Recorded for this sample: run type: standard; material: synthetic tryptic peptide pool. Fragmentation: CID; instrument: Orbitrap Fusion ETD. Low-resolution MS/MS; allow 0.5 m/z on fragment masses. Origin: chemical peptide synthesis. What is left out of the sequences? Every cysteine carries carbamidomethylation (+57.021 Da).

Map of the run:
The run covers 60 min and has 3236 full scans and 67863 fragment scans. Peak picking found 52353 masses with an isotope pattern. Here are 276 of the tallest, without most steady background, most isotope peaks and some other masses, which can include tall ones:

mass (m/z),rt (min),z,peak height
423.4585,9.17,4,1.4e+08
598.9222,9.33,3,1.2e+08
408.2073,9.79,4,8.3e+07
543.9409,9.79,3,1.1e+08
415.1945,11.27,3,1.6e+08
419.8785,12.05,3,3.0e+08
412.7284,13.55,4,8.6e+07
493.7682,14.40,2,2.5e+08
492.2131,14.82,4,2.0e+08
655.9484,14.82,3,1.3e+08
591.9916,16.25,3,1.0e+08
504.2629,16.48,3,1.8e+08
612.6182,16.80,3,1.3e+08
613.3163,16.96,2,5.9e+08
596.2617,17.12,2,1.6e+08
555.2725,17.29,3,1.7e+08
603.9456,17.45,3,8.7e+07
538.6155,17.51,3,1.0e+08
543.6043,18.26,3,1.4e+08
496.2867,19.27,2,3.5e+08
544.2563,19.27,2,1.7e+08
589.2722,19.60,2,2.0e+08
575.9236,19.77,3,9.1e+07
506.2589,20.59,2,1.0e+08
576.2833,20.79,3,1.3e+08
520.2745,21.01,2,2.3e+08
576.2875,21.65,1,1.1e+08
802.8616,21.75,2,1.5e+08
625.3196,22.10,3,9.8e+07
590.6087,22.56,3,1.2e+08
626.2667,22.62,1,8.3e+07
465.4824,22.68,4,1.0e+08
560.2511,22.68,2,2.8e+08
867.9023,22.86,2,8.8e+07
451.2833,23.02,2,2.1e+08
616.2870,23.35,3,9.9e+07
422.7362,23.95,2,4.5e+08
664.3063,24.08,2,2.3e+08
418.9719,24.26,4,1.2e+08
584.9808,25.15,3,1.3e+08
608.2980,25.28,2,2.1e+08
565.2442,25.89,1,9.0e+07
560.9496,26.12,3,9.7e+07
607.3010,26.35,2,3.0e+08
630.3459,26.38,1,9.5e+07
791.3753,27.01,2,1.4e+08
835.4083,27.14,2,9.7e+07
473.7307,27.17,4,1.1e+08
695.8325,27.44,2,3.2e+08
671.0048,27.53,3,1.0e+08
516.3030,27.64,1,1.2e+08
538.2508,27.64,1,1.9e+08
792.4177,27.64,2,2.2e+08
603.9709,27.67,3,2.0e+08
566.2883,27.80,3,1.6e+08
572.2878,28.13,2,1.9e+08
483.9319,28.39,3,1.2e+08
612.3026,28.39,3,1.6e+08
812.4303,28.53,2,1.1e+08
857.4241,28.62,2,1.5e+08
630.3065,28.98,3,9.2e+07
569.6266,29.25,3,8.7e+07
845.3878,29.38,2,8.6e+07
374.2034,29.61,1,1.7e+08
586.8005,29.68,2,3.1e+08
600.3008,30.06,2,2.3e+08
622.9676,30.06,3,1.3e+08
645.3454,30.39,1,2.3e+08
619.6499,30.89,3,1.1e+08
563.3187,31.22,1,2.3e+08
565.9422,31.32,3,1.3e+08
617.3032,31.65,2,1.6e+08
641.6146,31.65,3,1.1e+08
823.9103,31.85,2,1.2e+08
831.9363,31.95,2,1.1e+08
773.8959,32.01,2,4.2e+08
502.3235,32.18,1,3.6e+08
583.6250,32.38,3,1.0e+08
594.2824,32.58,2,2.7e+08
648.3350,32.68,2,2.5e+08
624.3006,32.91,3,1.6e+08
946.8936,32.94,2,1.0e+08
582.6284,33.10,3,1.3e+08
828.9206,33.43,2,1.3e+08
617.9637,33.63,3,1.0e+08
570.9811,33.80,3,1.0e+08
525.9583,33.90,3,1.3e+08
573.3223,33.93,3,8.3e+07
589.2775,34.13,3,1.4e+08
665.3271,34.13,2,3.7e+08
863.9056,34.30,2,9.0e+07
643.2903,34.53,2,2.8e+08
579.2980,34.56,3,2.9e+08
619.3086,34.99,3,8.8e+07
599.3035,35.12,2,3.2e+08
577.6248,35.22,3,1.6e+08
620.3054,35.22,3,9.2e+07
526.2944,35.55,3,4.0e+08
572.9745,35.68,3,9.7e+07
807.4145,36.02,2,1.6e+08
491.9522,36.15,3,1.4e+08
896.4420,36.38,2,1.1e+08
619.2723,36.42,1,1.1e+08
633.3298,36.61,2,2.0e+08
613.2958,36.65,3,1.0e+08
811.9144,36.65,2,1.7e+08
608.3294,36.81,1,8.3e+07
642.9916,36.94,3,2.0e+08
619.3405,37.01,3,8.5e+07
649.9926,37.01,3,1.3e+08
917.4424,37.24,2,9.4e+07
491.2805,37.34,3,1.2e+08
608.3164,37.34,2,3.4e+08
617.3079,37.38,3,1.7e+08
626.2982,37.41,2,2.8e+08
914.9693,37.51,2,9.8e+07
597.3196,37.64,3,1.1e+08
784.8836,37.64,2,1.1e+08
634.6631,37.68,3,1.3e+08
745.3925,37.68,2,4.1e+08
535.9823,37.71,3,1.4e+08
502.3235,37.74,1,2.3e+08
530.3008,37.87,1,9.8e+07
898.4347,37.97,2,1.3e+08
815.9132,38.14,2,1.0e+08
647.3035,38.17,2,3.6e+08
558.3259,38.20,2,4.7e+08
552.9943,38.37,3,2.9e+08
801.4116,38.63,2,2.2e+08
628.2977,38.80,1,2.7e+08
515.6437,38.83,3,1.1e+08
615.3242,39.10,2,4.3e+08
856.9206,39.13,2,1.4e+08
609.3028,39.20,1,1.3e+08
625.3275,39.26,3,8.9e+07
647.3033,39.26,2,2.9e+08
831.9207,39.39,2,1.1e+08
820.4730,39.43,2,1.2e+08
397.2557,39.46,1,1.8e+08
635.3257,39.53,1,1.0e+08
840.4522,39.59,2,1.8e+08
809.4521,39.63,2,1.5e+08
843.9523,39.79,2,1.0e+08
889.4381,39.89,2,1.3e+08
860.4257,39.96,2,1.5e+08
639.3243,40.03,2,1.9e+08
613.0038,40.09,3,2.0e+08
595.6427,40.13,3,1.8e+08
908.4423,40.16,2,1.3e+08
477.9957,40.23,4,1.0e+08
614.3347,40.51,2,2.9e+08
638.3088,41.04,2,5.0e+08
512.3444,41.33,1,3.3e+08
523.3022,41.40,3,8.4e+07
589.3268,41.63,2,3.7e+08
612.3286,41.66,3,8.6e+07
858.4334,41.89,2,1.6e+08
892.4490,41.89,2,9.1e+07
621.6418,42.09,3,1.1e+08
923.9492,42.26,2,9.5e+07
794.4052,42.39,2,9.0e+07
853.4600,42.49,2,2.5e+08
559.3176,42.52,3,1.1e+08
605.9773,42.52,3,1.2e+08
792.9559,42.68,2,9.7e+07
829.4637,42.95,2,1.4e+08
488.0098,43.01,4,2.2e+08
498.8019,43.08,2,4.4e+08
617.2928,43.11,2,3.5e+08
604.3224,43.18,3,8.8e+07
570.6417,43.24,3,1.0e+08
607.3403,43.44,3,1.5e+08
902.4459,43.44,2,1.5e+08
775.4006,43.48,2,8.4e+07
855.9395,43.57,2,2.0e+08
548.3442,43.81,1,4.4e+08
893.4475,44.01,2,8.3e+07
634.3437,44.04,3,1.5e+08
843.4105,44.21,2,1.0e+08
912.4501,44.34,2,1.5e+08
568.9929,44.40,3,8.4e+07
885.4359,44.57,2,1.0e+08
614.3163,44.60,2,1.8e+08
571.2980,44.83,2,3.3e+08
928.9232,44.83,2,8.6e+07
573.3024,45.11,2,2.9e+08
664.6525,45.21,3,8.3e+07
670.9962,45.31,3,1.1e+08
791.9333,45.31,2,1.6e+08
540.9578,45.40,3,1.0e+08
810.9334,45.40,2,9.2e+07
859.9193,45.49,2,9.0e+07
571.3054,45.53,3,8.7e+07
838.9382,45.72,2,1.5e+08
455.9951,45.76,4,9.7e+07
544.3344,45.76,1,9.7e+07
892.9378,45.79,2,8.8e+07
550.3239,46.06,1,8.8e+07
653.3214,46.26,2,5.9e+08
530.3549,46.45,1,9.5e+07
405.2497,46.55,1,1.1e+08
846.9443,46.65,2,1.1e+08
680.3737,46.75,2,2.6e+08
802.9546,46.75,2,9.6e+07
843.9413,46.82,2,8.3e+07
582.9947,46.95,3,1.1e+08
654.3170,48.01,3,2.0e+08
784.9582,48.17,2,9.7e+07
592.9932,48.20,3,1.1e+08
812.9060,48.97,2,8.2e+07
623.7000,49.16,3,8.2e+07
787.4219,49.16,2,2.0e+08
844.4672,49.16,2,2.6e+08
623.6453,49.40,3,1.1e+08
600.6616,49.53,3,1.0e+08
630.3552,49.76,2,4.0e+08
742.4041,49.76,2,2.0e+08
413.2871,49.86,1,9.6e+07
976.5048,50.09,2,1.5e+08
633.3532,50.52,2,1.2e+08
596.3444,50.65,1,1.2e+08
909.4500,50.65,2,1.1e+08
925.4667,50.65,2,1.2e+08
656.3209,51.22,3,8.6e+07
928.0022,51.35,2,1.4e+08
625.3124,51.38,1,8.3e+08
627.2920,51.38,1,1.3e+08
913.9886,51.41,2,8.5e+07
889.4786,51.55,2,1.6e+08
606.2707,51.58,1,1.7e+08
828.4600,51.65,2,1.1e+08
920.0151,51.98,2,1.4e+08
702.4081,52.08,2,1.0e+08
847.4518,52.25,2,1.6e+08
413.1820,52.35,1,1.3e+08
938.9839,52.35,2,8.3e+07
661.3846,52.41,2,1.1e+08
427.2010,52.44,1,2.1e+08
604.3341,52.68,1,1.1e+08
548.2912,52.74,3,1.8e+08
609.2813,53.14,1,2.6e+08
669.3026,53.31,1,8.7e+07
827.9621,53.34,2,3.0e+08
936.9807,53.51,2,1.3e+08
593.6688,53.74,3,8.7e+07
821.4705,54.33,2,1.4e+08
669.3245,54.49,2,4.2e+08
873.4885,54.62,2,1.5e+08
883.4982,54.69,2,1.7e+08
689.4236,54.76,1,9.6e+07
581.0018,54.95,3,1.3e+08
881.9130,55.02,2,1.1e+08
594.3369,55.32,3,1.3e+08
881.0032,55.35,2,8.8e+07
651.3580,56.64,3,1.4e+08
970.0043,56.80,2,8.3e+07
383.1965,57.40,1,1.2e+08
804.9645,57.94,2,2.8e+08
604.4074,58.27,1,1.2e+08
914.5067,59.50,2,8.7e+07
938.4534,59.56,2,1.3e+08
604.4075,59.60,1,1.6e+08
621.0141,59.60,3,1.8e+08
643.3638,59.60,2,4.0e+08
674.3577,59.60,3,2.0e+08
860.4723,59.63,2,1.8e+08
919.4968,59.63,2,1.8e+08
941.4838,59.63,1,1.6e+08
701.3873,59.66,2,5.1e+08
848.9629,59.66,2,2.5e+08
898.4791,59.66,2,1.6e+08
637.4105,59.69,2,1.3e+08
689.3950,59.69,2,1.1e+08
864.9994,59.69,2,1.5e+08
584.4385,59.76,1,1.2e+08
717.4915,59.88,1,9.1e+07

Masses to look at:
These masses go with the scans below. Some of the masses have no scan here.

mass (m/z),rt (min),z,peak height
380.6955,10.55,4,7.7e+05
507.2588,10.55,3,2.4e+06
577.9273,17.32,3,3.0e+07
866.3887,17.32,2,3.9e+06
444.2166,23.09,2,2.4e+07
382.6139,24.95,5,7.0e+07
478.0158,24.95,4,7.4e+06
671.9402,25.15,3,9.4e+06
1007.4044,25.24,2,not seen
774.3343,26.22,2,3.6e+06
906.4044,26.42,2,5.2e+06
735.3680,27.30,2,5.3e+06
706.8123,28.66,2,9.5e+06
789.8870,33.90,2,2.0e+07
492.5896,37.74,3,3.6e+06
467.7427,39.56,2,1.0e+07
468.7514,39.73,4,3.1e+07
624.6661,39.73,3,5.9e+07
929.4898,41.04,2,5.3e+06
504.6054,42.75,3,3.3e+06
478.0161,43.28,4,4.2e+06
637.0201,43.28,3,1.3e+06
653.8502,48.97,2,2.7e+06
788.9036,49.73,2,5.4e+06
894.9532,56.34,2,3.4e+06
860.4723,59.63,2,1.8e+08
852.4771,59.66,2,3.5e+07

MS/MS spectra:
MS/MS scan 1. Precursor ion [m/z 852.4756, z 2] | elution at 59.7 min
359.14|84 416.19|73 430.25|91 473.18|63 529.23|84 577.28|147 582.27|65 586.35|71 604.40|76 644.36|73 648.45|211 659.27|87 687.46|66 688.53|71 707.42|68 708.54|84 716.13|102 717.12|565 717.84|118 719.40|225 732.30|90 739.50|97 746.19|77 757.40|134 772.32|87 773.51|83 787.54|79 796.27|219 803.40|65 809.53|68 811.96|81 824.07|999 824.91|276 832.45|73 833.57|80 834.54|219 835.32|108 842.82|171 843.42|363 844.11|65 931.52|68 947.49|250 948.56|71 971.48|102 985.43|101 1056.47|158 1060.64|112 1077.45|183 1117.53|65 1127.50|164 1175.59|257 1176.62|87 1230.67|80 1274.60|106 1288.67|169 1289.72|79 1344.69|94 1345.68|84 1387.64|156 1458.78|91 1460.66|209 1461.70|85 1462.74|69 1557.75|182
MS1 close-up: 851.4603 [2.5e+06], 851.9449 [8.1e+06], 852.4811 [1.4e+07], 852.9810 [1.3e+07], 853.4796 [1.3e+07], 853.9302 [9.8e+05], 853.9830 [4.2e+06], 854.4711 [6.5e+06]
Candidates:
1) GGVAMLDLDLAAFLAVK: very strong, 99%
Assignments:
y16^2	824.07
precursor-18^2	843.42
y11	1175.59
y9	947.49
y7	719.40
y6	648.45
b16	1557.75
y12	1288.67
b12	1127.50
b11	1056.47
b14	1387.64
y5	577.28
b8	757.40
y10	1060.64
b13	1274.60
b10	985.43
y4	430.25
b15	1458.78
y11 M+1	1176.62
b6	529.23
y12 M+1	1289.72
y8	832.45
b5	416.19
b7	644.36
y9 M+1	948.56

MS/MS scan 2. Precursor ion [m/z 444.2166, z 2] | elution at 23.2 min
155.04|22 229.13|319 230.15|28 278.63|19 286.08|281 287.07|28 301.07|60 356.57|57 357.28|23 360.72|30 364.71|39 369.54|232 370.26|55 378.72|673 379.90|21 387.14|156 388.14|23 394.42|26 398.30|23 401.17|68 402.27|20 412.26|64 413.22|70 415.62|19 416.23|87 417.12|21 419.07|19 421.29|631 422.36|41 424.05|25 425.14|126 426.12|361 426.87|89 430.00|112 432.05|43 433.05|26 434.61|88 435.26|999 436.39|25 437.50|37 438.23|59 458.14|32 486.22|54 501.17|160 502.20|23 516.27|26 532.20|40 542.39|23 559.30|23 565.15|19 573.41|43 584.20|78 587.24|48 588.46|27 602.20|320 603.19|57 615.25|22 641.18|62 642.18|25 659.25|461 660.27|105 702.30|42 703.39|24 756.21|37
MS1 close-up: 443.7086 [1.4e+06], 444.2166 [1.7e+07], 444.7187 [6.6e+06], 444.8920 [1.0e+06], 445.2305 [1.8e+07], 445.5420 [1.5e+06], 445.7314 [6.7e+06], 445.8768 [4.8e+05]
Candidates:
1) YHEATGPL: very strong, 99%
Assignments:
precursor-18^2	435.26
b7^2	378.72
b6	659.25
b5	602.20
y2	229.13
y3	286.08
b4	501.17
y4	387.14
b3	430.00
b6 M+1	660.27
b5-18	584.20
b6-18	641.18
b2	301.07
b5 M+1	603.19
y6	587.24
b7	756.21
y5	458.14
b6-18 M+1	642.18
y4 M+1	388.14
b4 M+1	502.20

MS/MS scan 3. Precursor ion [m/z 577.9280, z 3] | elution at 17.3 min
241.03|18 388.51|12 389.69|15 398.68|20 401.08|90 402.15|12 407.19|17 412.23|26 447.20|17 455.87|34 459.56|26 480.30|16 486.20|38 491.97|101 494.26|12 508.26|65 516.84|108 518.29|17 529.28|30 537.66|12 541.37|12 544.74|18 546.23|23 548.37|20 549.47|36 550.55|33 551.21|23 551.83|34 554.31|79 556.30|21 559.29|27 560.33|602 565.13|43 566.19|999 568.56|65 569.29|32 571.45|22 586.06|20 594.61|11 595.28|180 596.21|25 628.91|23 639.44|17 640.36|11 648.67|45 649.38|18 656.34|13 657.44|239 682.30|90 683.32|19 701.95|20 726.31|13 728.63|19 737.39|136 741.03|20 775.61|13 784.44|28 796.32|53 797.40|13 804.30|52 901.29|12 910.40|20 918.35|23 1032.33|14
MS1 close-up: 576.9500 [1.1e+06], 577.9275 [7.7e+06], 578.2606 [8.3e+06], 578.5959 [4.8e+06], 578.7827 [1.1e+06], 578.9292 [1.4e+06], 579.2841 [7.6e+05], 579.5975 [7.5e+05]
Candidates:
1) EECGKAFNNSSTLM[Oxidation]K: very strong, 99%
Assignments:
b10-18^2	560.33
y12^2	657.44
y5	595.28
y13^2	737.39
b9-18^2	516.84
y13^3	491.97
b3-18	401.08
y6	682.30
y4	508.26
y7	796.32
b7-18	804.30
y8^2	455.87
b10^2	569.29
y5 M+1	596.21
y11^2	628.91
b8-18	918.35
y7^2	398.68
y8	910.40
y6 M+1	683.32
y7 M+1	797.40
b3-18 M+1	402.15

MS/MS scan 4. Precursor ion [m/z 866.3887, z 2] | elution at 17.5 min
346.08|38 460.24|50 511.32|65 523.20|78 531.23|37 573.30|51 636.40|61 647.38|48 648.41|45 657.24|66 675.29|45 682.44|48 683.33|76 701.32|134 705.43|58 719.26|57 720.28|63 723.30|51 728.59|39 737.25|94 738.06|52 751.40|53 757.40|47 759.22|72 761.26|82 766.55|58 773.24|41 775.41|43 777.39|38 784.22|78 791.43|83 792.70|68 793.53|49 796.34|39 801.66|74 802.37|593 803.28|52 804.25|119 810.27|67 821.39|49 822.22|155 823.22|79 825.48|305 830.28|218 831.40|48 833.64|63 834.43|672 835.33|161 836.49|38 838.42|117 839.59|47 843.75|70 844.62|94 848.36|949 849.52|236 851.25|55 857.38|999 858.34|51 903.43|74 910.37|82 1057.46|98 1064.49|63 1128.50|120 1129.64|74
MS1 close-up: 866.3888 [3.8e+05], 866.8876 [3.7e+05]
Candidates:
1) EECGKAFNCSSTLKT: moderate, 70%
2) EECGKAFNNSSTLM[Oxidation]K: very weak, 15%
Assignments (best match):
precursor-18^2	857.38
b7	822.22
y10	1128.50
b7-18	804.25
y9	1057.46
y13^2	737.25
y8	910.37
b7 M+1	823.22
y10 M+1	1129.64
y6	636.40
a6	647.38
b6	675.29
y7	796.34
y5-18	531.23

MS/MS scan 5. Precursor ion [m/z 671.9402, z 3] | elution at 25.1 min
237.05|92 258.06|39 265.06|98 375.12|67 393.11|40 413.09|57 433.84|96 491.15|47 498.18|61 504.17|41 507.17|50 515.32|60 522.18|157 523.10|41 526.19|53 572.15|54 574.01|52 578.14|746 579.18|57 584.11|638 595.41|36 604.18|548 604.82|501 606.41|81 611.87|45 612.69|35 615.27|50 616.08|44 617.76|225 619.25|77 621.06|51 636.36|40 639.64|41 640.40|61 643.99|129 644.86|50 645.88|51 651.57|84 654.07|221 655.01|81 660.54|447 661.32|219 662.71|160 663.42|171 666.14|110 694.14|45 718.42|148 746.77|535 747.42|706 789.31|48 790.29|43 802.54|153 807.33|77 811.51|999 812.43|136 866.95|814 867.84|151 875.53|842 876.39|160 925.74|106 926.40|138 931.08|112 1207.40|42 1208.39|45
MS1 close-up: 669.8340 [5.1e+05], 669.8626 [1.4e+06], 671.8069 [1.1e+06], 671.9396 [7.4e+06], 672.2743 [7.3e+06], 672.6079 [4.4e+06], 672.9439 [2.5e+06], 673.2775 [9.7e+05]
Candidates:
1) YTQEGDIPEDSCFHCR: very strong, 99%
Assignments:
y13^2	811.51
y14^2	875.53
y14^3	584.11
y9^2	604.18
y12^2	746.77
y10^2	660.54
y15^3	617.76
b4	522.18
y13-18^2	802.54
y11^2	718.42
precursor-18^3	666.14
y15^2	925.74
b2	265.06
y6^2	433.84
a2 or y3^2	237.05
b7	807.33
y4	619.25
b3-18	375.12
b7-18	789.31
y7^2	491.15
b6	694.14
y9	1207.40
b4 M+1	523.10
b4-18	504.17
b3	393.11

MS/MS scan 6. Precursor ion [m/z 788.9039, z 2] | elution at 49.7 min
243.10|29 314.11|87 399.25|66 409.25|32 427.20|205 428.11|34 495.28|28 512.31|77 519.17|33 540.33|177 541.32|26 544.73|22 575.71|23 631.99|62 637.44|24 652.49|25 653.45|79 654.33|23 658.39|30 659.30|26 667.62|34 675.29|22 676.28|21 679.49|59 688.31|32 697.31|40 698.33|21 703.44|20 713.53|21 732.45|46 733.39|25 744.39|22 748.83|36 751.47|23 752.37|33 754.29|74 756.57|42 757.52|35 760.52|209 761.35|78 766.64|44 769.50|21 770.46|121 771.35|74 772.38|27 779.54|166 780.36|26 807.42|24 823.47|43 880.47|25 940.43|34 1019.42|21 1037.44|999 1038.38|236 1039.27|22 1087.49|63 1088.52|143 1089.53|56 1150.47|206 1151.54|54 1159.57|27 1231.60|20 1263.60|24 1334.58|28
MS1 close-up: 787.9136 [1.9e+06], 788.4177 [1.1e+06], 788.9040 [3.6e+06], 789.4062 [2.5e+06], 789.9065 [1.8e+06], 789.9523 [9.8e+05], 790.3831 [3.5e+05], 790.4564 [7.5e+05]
Candidates:
1) IEAILPWGPTDIDH: very strong, 99%
Assignments:
y9	1037.44
y9 M+1	1038.38
y10	1150.47
b4	427.20
b5	540.33
precursor-18^2	779.54
b3	314.11
a5	512.31
y7	754.29
a4	399.25
y10 M+1	1151.54
y13^2	732.45
b7	823.47
y6	697.31
y8	940.43
b4 M+1	428.11
y9^2	519.17
b4-18	409.25
b2	243.10
y12	1334.58
b5 M+1	541.32
b8	880.47
b6	637.44
y11	1263.60
y10^2	575.71
y6 M+1	698.33
y9-18	1019.42

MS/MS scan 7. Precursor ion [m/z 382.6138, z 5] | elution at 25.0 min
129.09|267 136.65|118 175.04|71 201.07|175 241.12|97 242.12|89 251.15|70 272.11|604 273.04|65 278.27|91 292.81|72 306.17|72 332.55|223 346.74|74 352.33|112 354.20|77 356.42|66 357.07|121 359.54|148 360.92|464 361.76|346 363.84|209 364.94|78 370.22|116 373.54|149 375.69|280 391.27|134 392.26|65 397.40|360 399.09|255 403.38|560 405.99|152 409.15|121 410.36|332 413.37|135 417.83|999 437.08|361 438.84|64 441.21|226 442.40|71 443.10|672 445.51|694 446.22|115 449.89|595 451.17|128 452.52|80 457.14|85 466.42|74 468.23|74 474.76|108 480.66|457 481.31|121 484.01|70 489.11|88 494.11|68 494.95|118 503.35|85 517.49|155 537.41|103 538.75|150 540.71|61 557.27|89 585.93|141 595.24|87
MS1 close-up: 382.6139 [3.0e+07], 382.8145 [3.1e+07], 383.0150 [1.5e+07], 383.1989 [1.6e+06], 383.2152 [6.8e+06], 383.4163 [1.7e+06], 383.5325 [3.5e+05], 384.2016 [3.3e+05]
Candidates:
1) LKDILHLAEHQTTHPR: very strong, 99%
Assignments:
y11^3	443.10
y2	272.11
b6^2	360.92
y12^3	480.66
y10^3	397.40
b9^2	517.49
y9^2	538.75
b10^2	585.93
b3	357.07
y3	409.15
y10^2	595.24
y8^2	503.35
y5^2	306.17
y1	175.04
y7^2	438.84

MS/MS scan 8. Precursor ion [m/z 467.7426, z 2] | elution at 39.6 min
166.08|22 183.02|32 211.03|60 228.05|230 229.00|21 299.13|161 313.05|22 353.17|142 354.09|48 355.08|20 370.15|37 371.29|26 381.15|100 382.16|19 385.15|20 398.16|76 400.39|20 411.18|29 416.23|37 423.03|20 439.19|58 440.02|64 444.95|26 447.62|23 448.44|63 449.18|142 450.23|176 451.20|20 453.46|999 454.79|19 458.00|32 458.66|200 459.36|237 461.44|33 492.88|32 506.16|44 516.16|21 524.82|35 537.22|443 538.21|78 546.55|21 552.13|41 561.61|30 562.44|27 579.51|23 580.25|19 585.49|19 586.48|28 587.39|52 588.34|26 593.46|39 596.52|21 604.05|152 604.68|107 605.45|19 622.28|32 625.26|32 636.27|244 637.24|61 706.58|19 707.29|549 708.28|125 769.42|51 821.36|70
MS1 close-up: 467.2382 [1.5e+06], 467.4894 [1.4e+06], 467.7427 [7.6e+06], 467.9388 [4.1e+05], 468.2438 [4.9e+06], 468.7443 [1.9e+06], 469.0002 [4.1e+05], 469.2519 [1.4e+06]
Candidates:
1) LNAVSHFF: very strong, 99%
Assignments:
y6	707.29
y4	537.22
y5	636.27
b2	228.05
precursor-18^2	458.66
y3	450.23
b3	299.13
y6 M+1	708.28
b4-17	381.15
y4 M+1	538.21
b4	398.16
y7	821.36
y5 M+1	637.24
b2-17	211.03
b7	769.42
b6	622.28
y7^2	411.18
y2	313.05
y1	166.08
y3 M+1	451.20
b4-17 M+1	382.16

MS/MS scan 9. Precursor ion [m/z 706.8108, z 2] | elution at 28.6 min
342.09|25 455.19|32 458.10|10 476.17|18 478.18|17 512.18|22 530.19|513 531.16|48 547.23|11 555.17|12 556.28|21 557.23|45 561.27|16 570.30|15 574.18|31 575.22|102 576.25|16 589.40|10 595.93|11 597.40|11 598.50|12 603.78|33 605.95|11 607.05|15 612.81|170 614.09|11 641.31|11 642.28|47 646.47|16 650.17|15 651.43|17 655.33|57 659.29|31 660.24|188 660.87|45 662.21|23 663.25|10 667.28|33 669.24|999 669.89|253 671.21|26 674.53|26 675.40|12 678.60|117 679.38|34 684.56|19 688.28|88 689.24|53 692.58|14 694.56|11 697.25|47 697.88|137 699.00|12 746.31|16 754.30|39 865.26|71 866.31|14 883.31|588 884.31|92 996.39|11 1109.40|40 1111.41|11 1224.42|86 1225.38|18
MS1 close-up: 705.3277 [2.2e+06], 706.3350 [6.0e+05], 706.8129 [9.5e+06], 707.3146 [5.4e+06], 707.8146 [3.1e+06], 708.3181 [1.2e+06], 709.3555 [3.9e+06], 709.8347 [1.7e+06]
Candidates:
1) DTEAHISEPEDLG: very strong, 99%
Assignments:
b12^2	669.24
b8	883.31
y5	530.19
b12-18^2	660.24
b11^2	612.81
precursor-18^2	697.88
b8 M+1	884.31
b11	1224.42
b8-18	865.26
y5 M+1	531.16
b10	1109.40
b7	754.30
b6	667.28
y6	659.29
y5-18	512.18
b11 M+1	1225.38
b8-18 M+1	866.31

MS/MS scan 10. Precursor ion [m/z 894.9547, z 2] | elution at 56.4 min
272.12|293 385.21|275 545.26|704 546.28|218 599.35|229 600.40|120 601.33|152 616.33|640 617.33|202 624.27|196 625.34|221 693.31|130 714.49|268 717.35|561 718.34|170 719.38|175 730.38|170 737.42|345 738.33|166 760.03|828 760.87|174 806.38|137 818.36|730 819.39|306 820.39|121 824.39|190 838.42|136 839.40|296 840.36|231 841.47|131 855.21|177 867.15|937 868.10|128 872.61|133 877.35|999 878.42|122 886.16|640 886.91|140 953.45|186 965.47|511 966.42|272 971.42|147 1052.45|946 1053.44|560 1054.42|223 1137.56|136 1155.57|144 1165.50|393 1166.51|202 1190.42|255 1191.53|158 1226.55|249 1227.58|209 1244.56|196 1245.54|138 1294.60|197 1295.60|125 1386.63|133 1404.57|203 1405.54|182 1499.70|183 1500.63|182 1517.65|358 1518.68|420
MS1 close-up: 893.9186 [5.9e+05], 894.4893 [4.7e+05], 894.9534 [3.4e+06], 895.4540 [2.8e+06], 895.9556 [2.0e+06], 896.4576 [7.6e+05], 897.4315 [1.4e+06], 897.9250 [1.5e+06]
Candidates:
1) FSFLEISFTTACIPR: very strong, 99%
Assignments:
y9	1052.45
y7	818.36
y4	545.26
y5	616.33
precursor-18^2	886.16
y6	717.35
y9 M+1	1053.44
y8	965.47
b13 M+1	1518.68
y10	1165.50
b13	1517.65
b6	737.42
y7 M+1	819.39
y2	272.12
y3	385.21
y8 M+1	966.42
b11-18	1226.55
y5-17	599.35
y4 M+1	546.28
b11-18 M+1	1227.58
b12	1404.57
y5 M+1	617.33
y10 M+1	1166.51
y11	1294.60
b11	1244.56
b5	624.27
b7	824.39
b8-18	953.45
b13-18	1499.70
b12 M+1	1405.54
b13-18 M+1	1500.63
b6-18	719.38
y6 M+1	718.34
b6 M+1	738.33
b8	971.42
b10-18	1155.57
b11 M+1	1245.54
b7-18	806.38
b12-18	1386.63
y11 M+1	1295.60
y5-17 M+1	600.40

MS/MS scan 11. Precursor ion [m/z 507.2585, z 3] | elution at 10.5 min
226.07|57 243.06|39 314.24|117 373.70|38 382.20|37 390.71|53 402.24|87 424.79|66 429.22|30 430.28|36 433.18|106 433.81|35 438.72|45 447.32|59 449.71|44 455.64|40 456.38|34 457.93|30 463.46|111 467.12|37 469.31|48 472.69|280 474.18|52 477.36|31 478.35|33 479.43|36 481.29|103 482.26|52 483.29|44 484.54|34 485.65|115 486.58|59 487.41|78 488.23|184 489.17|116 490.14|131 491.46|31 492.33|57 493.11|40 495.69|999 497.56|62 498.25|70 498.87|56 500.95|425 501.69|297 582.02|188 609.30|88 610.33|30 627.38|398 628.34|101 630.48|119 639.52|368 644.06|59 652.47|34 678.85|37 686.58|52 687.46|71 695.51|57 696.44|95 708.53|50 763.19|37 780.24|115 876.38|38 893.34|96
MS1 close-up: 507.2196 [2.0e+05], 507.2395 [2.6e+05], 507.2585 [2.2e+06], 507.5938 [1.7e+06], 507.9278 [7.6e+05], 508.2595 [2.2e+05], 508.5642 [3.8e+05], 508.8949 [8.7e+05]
Candidates:
1) NQDHNGNIPKPASK: very strong, 99%
Assignments:
b9^2	495.69
precursor-18^3	500.95
y6	627.38
y12^2	639.52
y11^2	582.02
y12-18^2	630.48
y6^2	314.24
b7	780.24
y6 M+1	628.34
b8	893.34
b5	609.30
y4	402.24
b13^2	687.46
b2-17	226.07
b7^2	390.71
b2	243.06
y9^2	456.38

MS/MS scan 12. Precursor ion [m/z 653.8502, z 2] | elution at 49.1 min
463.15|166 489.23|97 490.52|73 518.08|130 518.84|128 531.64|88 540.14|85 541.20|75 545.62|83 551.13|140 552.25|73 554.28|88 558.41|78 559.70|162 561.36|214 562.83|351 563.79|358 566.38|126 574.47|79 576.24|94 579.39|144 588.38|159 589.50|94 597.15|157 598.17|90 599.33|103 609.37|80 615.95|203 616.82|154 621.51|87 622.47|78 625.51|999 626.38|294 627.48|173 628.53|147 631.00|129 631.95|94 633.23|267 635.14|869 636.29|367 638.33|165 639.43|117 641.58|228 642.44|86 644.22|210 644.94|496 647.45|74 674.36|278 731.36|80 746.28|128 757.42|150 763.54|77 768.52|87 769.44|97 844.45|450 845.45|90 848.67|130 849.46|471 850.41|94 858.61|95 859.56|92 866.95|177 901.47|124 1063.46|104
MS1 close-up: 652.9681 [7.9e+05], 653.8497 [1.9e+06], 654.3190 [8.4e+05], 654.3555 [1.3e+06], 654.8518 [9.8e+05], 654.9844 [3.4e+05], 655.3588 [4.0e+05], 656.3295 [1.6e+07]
Candidates:
1) SRLGFLGLGGCGL: very strong, 99%
Assignments:
precursor-18^2	644.94
b8	844.45
b6	674.36
y7	633.23
b5	561.36
y5	463.15
y8	746.28
b9	901.47
y11	1063.46
y6	576.24
b8 M+1	845.45
b7	731.36

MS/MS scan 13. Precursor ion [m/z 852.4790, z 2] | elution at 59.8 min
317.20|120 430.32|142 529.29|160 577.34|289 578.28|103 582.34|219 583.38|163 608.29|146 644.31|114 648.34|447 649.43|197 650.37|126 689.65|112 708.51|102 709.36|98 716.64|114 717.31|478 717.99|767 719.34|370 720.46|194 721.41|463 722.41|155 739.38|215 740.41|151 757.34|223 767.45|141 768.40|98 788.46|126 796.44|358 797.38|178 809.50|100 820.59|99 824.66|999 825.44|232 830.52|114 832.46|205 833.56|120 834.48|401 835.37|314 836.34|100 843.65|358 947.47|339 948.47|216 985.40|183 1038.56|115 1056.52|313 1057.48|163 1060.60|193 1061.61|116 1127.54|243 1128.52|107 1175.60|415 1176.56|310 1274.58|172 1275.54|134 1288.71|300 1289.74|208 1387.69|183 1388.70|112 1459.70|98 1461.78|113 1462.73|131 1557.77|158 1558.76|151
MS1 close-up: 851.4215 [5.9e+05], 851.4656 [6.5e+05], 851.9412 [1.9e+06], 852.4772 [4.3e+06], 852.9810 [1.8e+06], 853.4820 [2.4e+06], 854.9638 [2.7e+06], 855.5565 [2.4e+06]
The same precursor as scan 1 and at about the same time. Shared peaks include scan 1's y5, y6, y7, y8, y9, y10, y11 and y12.
Candidates:
1) GGVAMLDLDLAAFLAVK: strong, 90%
Assignments:
y6	648.34
y11	1175.60
y7	719.34
precursor-18^2	843.65
y9	947.47
b11	1056.52
y11 M+1	1176.56
y12	1288.71
y5	577.34
b12	1127.54
b8	757.34
y9 M+1	948.47
b8-18	739.38
y12 M+1	1289.74
y8	832.46
y6 M+1	649.43
y7 M+1	720.46
y10	1060.60
b10	985.40
b14	1387.69
b13	1274.58
b11 M+1	1057.48
b6	529.29
b16	1557.77
b16 M+1	1558.76
y4	430.32
b13 M+1	1275.54
y3	317.20
y8 M+1	833.56
y10 M+1	1061.61
b11-18	1038.56
b7	644.31
b14 M+1	1388.70
b12 M+1	1128.52
y5 M+1	578.28

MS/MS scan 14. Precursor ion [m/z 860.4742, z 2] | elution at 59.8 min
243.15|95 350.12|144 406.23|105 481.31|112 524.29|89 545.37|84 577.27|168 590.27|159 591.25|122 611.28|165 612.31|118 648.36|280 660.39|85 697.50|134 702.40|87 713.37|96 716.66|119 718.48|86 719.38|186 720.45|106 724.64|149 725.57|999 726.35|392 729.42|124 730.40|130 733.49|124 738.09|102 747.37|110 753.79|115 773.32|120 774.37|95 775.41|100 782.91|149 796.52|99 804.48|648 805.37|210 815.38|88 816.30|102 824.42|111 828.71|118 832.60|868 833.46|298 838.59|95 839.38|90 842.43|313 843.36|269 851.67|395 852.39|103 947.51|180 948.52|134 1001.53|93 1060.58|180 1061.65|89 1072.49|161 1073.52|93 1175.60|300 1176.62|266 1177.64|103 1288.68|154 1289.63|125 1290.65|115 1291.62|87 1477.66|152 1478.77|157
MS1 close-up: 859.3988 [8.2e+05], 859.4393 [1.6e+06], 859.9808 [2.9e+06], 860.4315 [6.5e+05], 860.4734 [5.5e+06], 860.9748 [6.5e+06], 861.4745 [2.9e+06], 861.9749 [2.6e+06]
Relative to scan 13, this peptide measures about 15.99 Da heavier. The peaks in common include scan 13's y5, y6, y7, y8, y9, y10, y11 and y12. Moved by the same mass: that scan's b7 to 660.39, b8 to 773.32, b10 to 1001.53, b11 to 1072.49.
Candidates:
1) GGVAM[Oxidation]LDLDLAAFLAVK: very strong, 99%
Assignments:
y8	832.60
precursor-18^2	851.67
y11	1175.60
y8 M+1	833.46
y6	648.36
y11 M+1	1176.62
y7	719.38
y10	1060.58
y9	947.51
y5	577.27
b11	1072.49
y12	1288.68
y9 M+1	948.52
y12 M+1	1289.63
b8	773.32
y7 M+1	720.45
b10	1001.53
b11 M+1	1073.52
y10 M+1	1061.65
y7-17	702.40
y13^2	718.48
b7	660.39

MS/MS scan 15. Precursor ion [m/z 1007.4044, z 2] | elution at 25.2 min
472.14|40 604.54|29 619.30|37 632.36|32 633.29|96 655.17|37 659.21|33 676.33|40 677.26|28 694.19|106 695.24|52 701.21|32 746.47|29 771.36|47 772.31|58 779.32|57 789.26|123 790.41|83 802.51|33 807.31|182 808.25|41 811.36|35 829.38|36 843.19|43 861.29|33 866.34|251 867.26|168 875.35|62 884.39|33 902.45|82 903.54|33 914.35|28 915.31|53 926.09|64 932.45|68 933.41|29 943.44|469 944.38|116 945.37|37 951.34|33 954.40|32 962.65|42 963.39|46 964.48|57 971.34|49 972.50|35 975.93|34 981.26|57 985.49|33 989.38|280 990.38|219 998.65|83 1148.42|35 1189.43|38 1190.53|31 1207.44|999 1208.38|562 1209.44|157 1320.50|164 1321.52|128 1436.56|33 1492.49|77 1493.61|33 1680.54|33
The same neutral mass as scan 5, in a different charge state and at about the same time. The peaks in common include that scan's b6, b7, y4, y9, y13^2 and y14^2.
Candidates:
1) YTQEGDIPEDSCFHCR: very strong, 99%
Assignments:
y9	1207.44
y9 M+1	1208.38
y6	866.34
b7	807.31
y6 M+1	867.26
y10	1320.50
y10 M+1	1321.52
b7-18	789.26
b6	694.19
precursor-18^2	998.65
y12	1492.49
y14^2	875.35
y7	981.26
b6 M+1	695.24
y7-18	963.39
b7 M+1	808.25
y3	472.14
b6-18	676.33
y9-18	1189.43
y4	619.30
b10	1148.42
y13^2	811.36
y12 M+1	1493.61
y9-18 M+1	1190.53

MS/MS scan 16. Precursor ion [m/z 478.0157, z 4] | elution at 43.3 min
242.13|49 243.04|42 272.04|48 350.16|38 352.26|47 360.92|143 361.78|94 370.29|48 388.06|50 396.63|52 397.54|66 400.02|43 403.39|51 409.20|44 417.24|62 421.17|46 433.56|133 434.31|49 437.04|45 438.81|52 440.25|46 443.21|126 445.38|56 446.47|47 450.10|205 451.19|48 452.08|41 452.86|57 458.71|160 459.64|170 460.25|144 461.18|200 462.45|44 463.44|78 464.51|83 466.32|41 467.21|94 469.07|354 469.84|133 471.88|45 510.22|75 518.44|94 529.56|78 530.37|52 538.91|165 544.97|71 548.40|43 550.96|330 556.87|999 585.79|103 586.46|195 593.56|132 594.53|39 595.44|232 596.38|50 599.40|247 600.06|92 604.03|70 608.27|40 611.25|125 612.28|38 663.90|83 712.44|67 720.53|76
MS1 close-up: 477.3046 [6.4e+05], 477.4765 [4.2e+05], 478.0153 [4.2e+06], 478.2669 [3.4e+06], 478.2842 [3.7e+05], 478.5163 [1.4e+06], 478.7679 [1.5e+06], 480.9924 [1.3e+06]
Same neutral mass as scan 7, at another charge, but 18 min later. Recurring here: that scan's b6^2, b10^2, y3, y9^2, y10^2 and y11^3.
Candidates:
1) LKDILHLAEHQTTHPR: very strong, 99%
Assignments:
y14^3	556.87
y10^2	595.44
y9^2	538.91
b6^2	360.92
y11^3	443.21
y5	611.25
b10^2	585.79
y13^3	518.44
y11^2	663.90
y4	510.22
b2	242.13
y3	409.20
y5 M+1	612.28

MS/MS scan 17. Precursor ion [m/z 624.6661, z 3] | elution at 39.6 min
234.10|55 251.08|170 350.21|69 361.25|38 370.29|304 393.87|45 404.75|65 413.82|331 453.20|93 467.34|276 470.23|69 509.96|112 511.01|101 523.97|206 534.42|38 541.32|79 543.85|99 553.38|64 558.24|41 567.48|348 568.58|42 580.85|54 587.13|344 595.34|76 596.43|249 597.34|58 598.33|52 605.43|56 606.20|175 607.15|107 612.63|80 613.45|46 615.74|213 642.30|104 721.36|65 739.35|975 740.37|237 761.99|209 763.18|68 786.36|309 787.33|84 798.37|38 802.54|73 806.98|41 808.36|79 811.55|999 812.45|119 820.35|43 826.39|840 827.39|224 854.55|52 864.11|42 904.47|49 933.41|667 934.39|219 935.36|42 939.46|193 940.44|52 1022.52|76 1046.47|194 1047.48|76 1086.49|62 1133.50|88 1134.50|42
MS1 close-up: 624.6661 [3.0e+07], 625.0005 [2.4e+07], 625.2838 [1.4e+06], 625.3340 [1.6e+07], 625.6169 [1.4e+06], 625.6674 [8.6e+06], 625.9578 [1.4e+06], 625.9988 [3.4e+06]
Candidates:
1) IHVCLYFISPTGHSLK: very strong, 99%
Assignments:
y14^2	811.55
y7	739.35
y8	826.39
b7	933.41
b9^2	567.48
y15^3	587.13
y8^2	413.82
b6	786.36
y7^2	370.29
b7^2	467.34
y7 M+1	740.37
y8 M+1	827.39
b7 M+1	934.39
b10^2	615.74
y13^2	761.99
b8^2	523.97
b8	1046.47
y9	939.46
b2	251.08
y6	642.30
y10^2	543.85
b9	1133.50
b6 M+1	787.33
y5	541.32
y8-18	808.36
b8 M+1	1047.48
b3	350.21
y9^2	470.23
y7-18	721.36
y10	1086.49
y9 M+1	940.44
b9 M+1	1134.50
b9-18^2	558.24
b14^2	806.98

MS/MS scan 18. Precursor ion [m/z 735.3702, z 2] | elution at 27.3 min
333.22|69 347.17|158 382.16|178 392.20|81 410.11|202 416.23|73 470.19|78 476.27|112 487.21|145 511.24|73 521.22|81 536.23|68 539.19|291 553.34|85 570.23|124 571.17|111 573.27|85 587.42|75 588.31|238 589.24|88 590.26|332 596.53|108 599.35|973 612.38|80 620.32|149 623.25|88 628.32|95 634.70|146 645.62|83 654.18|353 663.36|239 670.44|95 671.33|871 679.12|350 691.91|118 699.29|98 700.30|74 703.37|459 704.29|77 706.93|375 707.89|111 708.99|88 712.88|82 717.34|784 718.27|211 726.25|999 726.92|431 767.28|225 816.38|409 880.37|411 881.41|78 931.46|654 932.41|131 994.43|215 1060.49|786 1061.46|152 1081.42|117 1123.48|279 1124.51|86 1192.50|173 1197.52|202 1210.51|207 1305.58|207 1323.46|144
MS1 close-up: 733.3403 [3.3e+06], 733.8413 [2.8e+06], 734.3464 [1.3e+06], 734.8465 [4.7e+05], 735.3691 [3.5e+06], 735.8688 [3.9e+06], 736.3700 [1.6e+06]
Candidates: unknown

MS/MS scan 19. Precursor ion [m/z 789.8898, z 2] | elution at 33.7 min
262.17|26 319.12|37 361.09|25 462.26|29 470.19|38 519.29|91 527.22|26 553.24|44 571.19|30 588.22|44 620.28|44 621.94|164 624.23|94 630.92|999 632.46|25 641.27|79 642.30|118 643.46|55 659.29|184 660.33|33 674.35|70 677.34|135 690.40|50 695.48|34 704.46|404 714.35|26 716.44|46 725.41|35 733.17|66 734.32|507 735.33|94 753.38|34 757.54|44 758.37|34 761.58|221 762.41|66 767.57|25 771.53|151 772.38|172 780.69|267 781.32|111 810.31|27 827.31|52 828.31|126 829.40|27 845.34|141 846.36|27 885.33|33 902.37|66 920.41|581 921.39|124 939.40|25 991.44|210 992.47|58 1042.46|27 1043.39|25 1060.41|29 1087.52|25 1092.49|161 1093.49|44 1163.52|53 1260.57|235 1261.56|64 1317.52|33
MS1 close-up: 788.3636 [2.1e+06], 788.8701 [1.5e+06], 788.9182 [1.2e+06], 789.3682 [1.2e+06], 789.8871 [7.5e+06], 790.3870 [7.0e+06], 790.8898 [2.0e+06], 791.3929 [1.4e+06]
Candidates:
1) GNFPATAWGGTGTVSR: very strong, 99%
Assignments:
y13^2	630.92
y9	920.41
y8	734.32
y14^2	704.46
precursor-18^2	780.69
y13	1260.57
y15^2	761.58
y10	991.44
b7	659.29
y13-18^2	621.94
y11	1092.49
b8	845.34
y7	677.34
b8-17	828.31
y9 M+1	921.39
b7-17	642.30
y8 M+1	735.33
y5	519.29
b7-18	641.27
y13 M+1	1261.56
y10 M+1	992.47
b7-17 M+1	643.46
y12	1163.52
b8-18	827.31
b6	588.22
y11 M+1	1093.49
y6	620.28
b5-17	470.19
b3	319.12
b14	1317.52
b9-17	885.33
b6-17	571.19
b11	1060.41
y4	462.26
b8 M+1	846.36
b8-17 M+1	829.40
b11-18	1042.46
y2	262.17
y3	361.09

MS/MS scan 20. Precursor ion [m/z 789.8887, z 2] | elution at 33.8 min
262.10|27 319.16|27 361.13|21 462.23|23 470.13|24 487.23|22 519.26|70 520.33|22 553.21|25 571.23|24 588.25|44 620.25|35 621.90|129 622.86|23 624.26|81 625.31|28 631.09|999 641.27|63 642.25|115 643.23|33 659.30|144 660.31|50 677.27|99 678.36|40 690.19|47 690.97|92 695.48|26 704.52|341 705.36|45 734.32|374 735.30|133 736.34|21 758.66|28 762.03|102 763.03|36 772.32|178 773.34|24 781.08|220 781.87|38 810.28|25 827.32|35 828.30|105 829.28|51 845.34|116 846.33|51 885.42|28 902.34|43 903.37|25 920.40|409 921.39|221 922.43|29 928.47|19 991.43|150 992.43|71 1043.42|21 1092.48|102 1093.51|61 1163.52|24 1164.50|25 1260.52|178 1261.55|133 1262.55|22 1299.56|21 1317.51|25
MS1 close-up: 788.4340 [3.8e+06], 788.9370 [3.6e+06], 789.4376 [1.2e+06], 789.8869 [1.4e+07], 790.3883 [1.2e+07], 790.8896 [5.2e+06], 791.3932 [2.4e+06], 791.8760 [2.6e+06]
Same precursor as scan 19 and at about the same time. Recurring here: scan 19's y8, y9, y10, y11, y12, y13, y13^2 and y14^2.
Candidates:
1) GNFPATAWGGTGTVSR: very strong, 99%
Assignments:
y13^2	631.09
y9	920.40
y8	734.32
y14^2	704.52
y9 M+1	921.39
precursor-18^2	781.08
y13	1260.52
y10	991.43
b7	659.30
y8 M+1	735.30
y13 M+1	1261.55
y13-18^2	621.90
b8	845.34
b7-17	642.25
b8-17	828.30
y11	1092.48
y7	677.27
y10 M+1	992.43
y5	519.26
b7-18	641.27
y11 M+1	1093.51
b8-17 M+1	829.28
b8 M+1	846.33
b6	588.25
b9	902.34
y7 M+1	678.36
y6	620.25
b8-18	827.32
b7-17 M+1	643.23
b9-17	885.42
y2	262.10
b3	319.16
b14	1317.51
y12	1163.52
b5-17	470.13
b6-17	571.23
y4	462.23
b5	487.23
y5 M+1	520.33
b14-18	1299.56
y3	361.13
b11-17	1043.42

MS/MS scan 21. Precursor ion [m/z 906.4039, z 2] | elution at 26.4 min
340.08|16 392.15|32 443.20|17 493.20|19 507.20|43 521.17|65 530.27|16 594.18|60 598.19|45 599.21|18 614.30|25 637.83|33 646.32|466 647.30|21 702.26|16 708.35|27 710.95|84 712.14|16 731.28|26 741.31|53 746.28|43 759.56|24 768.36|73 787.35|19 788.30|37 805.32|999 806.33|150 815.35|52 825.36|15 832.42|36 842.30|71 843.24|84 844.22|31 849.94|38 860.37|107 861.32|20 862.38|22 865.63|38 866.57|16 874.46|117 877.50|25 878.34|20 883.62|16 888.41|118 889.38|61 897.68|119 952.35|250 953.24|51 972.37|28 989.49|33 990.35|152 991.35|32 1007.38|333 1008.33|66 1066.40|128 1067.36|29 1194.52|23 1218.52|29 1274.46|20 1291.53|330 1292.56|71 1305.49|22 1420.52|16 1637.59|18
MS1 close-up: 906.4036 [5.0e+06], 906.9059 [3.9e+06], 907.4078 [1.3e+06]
Candidates:
1) IYDEPQNFPNSGM[Oxidation]QR: very strong, 99%
Assignments:
y7	805.32
y11^2	646.32
b8	1007.38
y11	1291.53
y8	952.35
b8-17	990.35
y7 M+1	806.33
y9	1066.40
precursor-18^2	897.68
b7	860.37
b7-17	843.24
y12^2	710.95
y13^2	768.36
y11 M+1	1292.56
b7-18	842.30
b8 M+1	1008.33
b4	521.17
y5	594.18
y8 M+1	953.24
y4	507.20
b6	746.28
y14^2	849.94
y7-17	788.30
a7	832.42
b8-18	989.49
b3	392.15
b8-17 M+1	991.35
b7-17 M+1	844.22
b10	1218.52
y9 M+1	1067.36
y6	708.35
y10	1194.52
b11	1305.49
b7 M+1	861.32
y11-17	1274.46
a4	493.20
b14	1637.59

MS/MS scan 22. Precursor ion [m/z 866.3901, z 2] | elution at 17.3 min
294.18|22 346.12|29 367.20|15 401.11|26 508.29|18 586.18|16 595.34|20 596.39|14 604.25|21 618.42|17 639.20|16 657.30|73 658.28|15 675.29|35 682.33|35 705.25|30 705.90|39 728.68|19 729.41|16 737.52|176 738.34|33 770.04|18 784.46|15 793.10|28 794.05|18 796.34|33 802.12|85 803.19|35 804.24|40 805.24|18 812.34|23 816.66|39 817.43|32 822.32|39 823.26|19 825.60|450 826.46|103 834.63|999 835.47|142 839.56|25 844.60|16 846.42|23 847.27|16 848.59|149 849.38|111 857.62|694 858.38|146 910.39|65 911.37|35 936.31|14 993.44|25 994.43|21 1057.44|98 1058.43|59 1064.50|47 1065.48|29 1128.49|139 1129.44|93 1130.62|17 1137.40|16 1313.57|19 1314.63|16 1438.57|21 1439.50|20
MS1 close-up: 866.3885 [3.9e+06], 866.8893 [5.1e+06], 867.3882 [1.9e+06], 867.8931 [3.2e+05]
The same neutral mass as scan 3, at another charge and at about the same time. The peaks in common include scan 3's y4, y5, y6, y7, y8 and y13^2.
Candidates:
1) EECGKAFNNSSTLM[Oxidation]K: very strong, 99%
Assignments:
precursor-18^2	857.62
y13^2	737.52
y10	1128.49
y9	1057.44
y10 M+1	1129.44
y14^2	802.12
y8	910.39
y9 M+1	1058.43
b7-18	804.24
b7	822.32
y8 M+1	911.37
y6	682.33
b6	675.29
y7	796.34
b3-18	401.11
y2	294.18
b13	1438.57
b5	604.25
y5	595.34
b13 M+1	1439.50
b7 M+1	823.26
y4	508.29
b5-18	586.18
b10	1137.40

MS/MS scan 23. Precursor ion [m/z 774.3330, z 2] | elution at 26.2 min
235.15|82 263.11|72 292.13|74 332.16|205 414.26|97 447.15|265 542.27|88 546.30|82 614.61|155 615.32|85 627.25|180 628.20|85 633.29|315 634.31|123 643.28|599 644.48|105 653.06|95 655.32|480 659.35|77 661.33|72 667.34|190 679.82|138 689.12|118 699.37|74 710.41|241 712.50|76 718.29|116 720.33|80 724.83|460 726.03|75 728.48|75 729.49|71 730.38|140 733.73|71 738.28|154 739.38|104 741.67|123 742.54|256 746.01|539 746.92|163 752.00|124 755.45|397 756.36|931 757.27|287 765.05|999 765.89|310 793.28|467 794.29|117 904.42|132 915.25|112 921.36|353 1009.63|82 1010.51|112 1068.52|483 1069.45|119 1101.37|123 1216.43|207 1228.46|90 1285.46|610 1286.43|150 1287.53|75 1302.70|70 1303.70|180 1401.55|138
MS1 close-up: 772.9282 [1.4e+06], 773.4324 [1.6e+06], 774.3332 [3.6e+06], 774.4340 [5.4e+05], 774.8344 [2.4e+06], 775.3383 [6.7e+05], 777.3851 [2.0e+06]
Candidates:
1) VYGCFQCSVDGQK: very strong, 99%
Assignments:
precursor-18^2	765.05
y11	1285.46
y11^2	643.28
y9	1068.52
y7	793.28
y12^2	724.83
b6	755.45
y8	921.36
y6	633.29
y4	447.15
b10	1216.43
y3	332.16
b5	627.25
b6-17	738.28
y11 M+1	1286.43
b12	1401.55
y8-17	904.42
y6 M+1	634.31
b9	1101.37
y9 M+1	1069.45
y7 M+1	794.29
b7	915.25
y10	1228.46
y6-18	615.32
b5 M+1	628.20
a2	235.15
y5	546.30
a3	292.13
b2	263.11

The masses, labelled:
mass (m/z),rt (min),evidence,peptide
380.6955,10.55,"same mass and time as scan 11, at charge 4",NQDHNGNIPKPASK
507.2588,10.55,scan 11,NQDHNGNIPKPASK
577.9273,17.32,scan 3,EECGKAFNNSSTLM[Oxidation]K
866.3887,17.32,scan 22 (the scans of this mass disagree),EECGKAFNNSSTLM[Oxidation]K
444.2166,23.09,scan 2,YHEATGPL
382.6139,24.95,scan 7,LKDILHLAEHQTTHPR
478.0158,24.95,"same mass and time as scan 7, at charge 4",LKDILHLAEHQTTHPR
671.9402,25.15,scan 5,YTQEGDIPEDSCFHCR
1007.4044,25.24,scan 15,YTQEGDIPEDSCFHCR
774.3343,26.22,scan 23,VYGCFQCSVDGQK
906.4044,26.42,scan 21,IYDEPQNFPNSGM[Oxidation]QR
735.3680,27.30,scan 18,unassigned
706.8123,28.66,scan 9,DTEAHISEPEDLG
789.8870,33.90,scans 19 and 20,GNFPATAWGGTGTVSR
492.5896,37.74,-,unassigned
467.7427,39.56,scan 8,LNAVSHFF
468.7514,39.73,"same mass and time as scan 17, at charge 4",IHVCLYFISPTGHSLK
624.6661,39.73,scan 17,IHVCLYFISPTGHSLK
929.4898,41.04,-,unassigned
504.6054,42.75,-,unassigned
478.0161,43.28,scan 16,LKDILHLAEHQTTHPR
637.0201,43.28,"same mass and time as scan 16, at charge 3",LKDILHLAEHQTTHPR
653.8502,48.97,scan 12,SRLGFLGLGGCGL
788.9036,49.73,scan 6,IEAILPWGPTDIDH
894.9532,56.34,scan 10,FSFLEISFTTACIPR
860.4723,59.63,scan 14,GGVAM[Oxidation]LDLDLAAFLAVK
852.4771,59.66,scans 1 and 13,GGVAMLDLDLAAFLAVK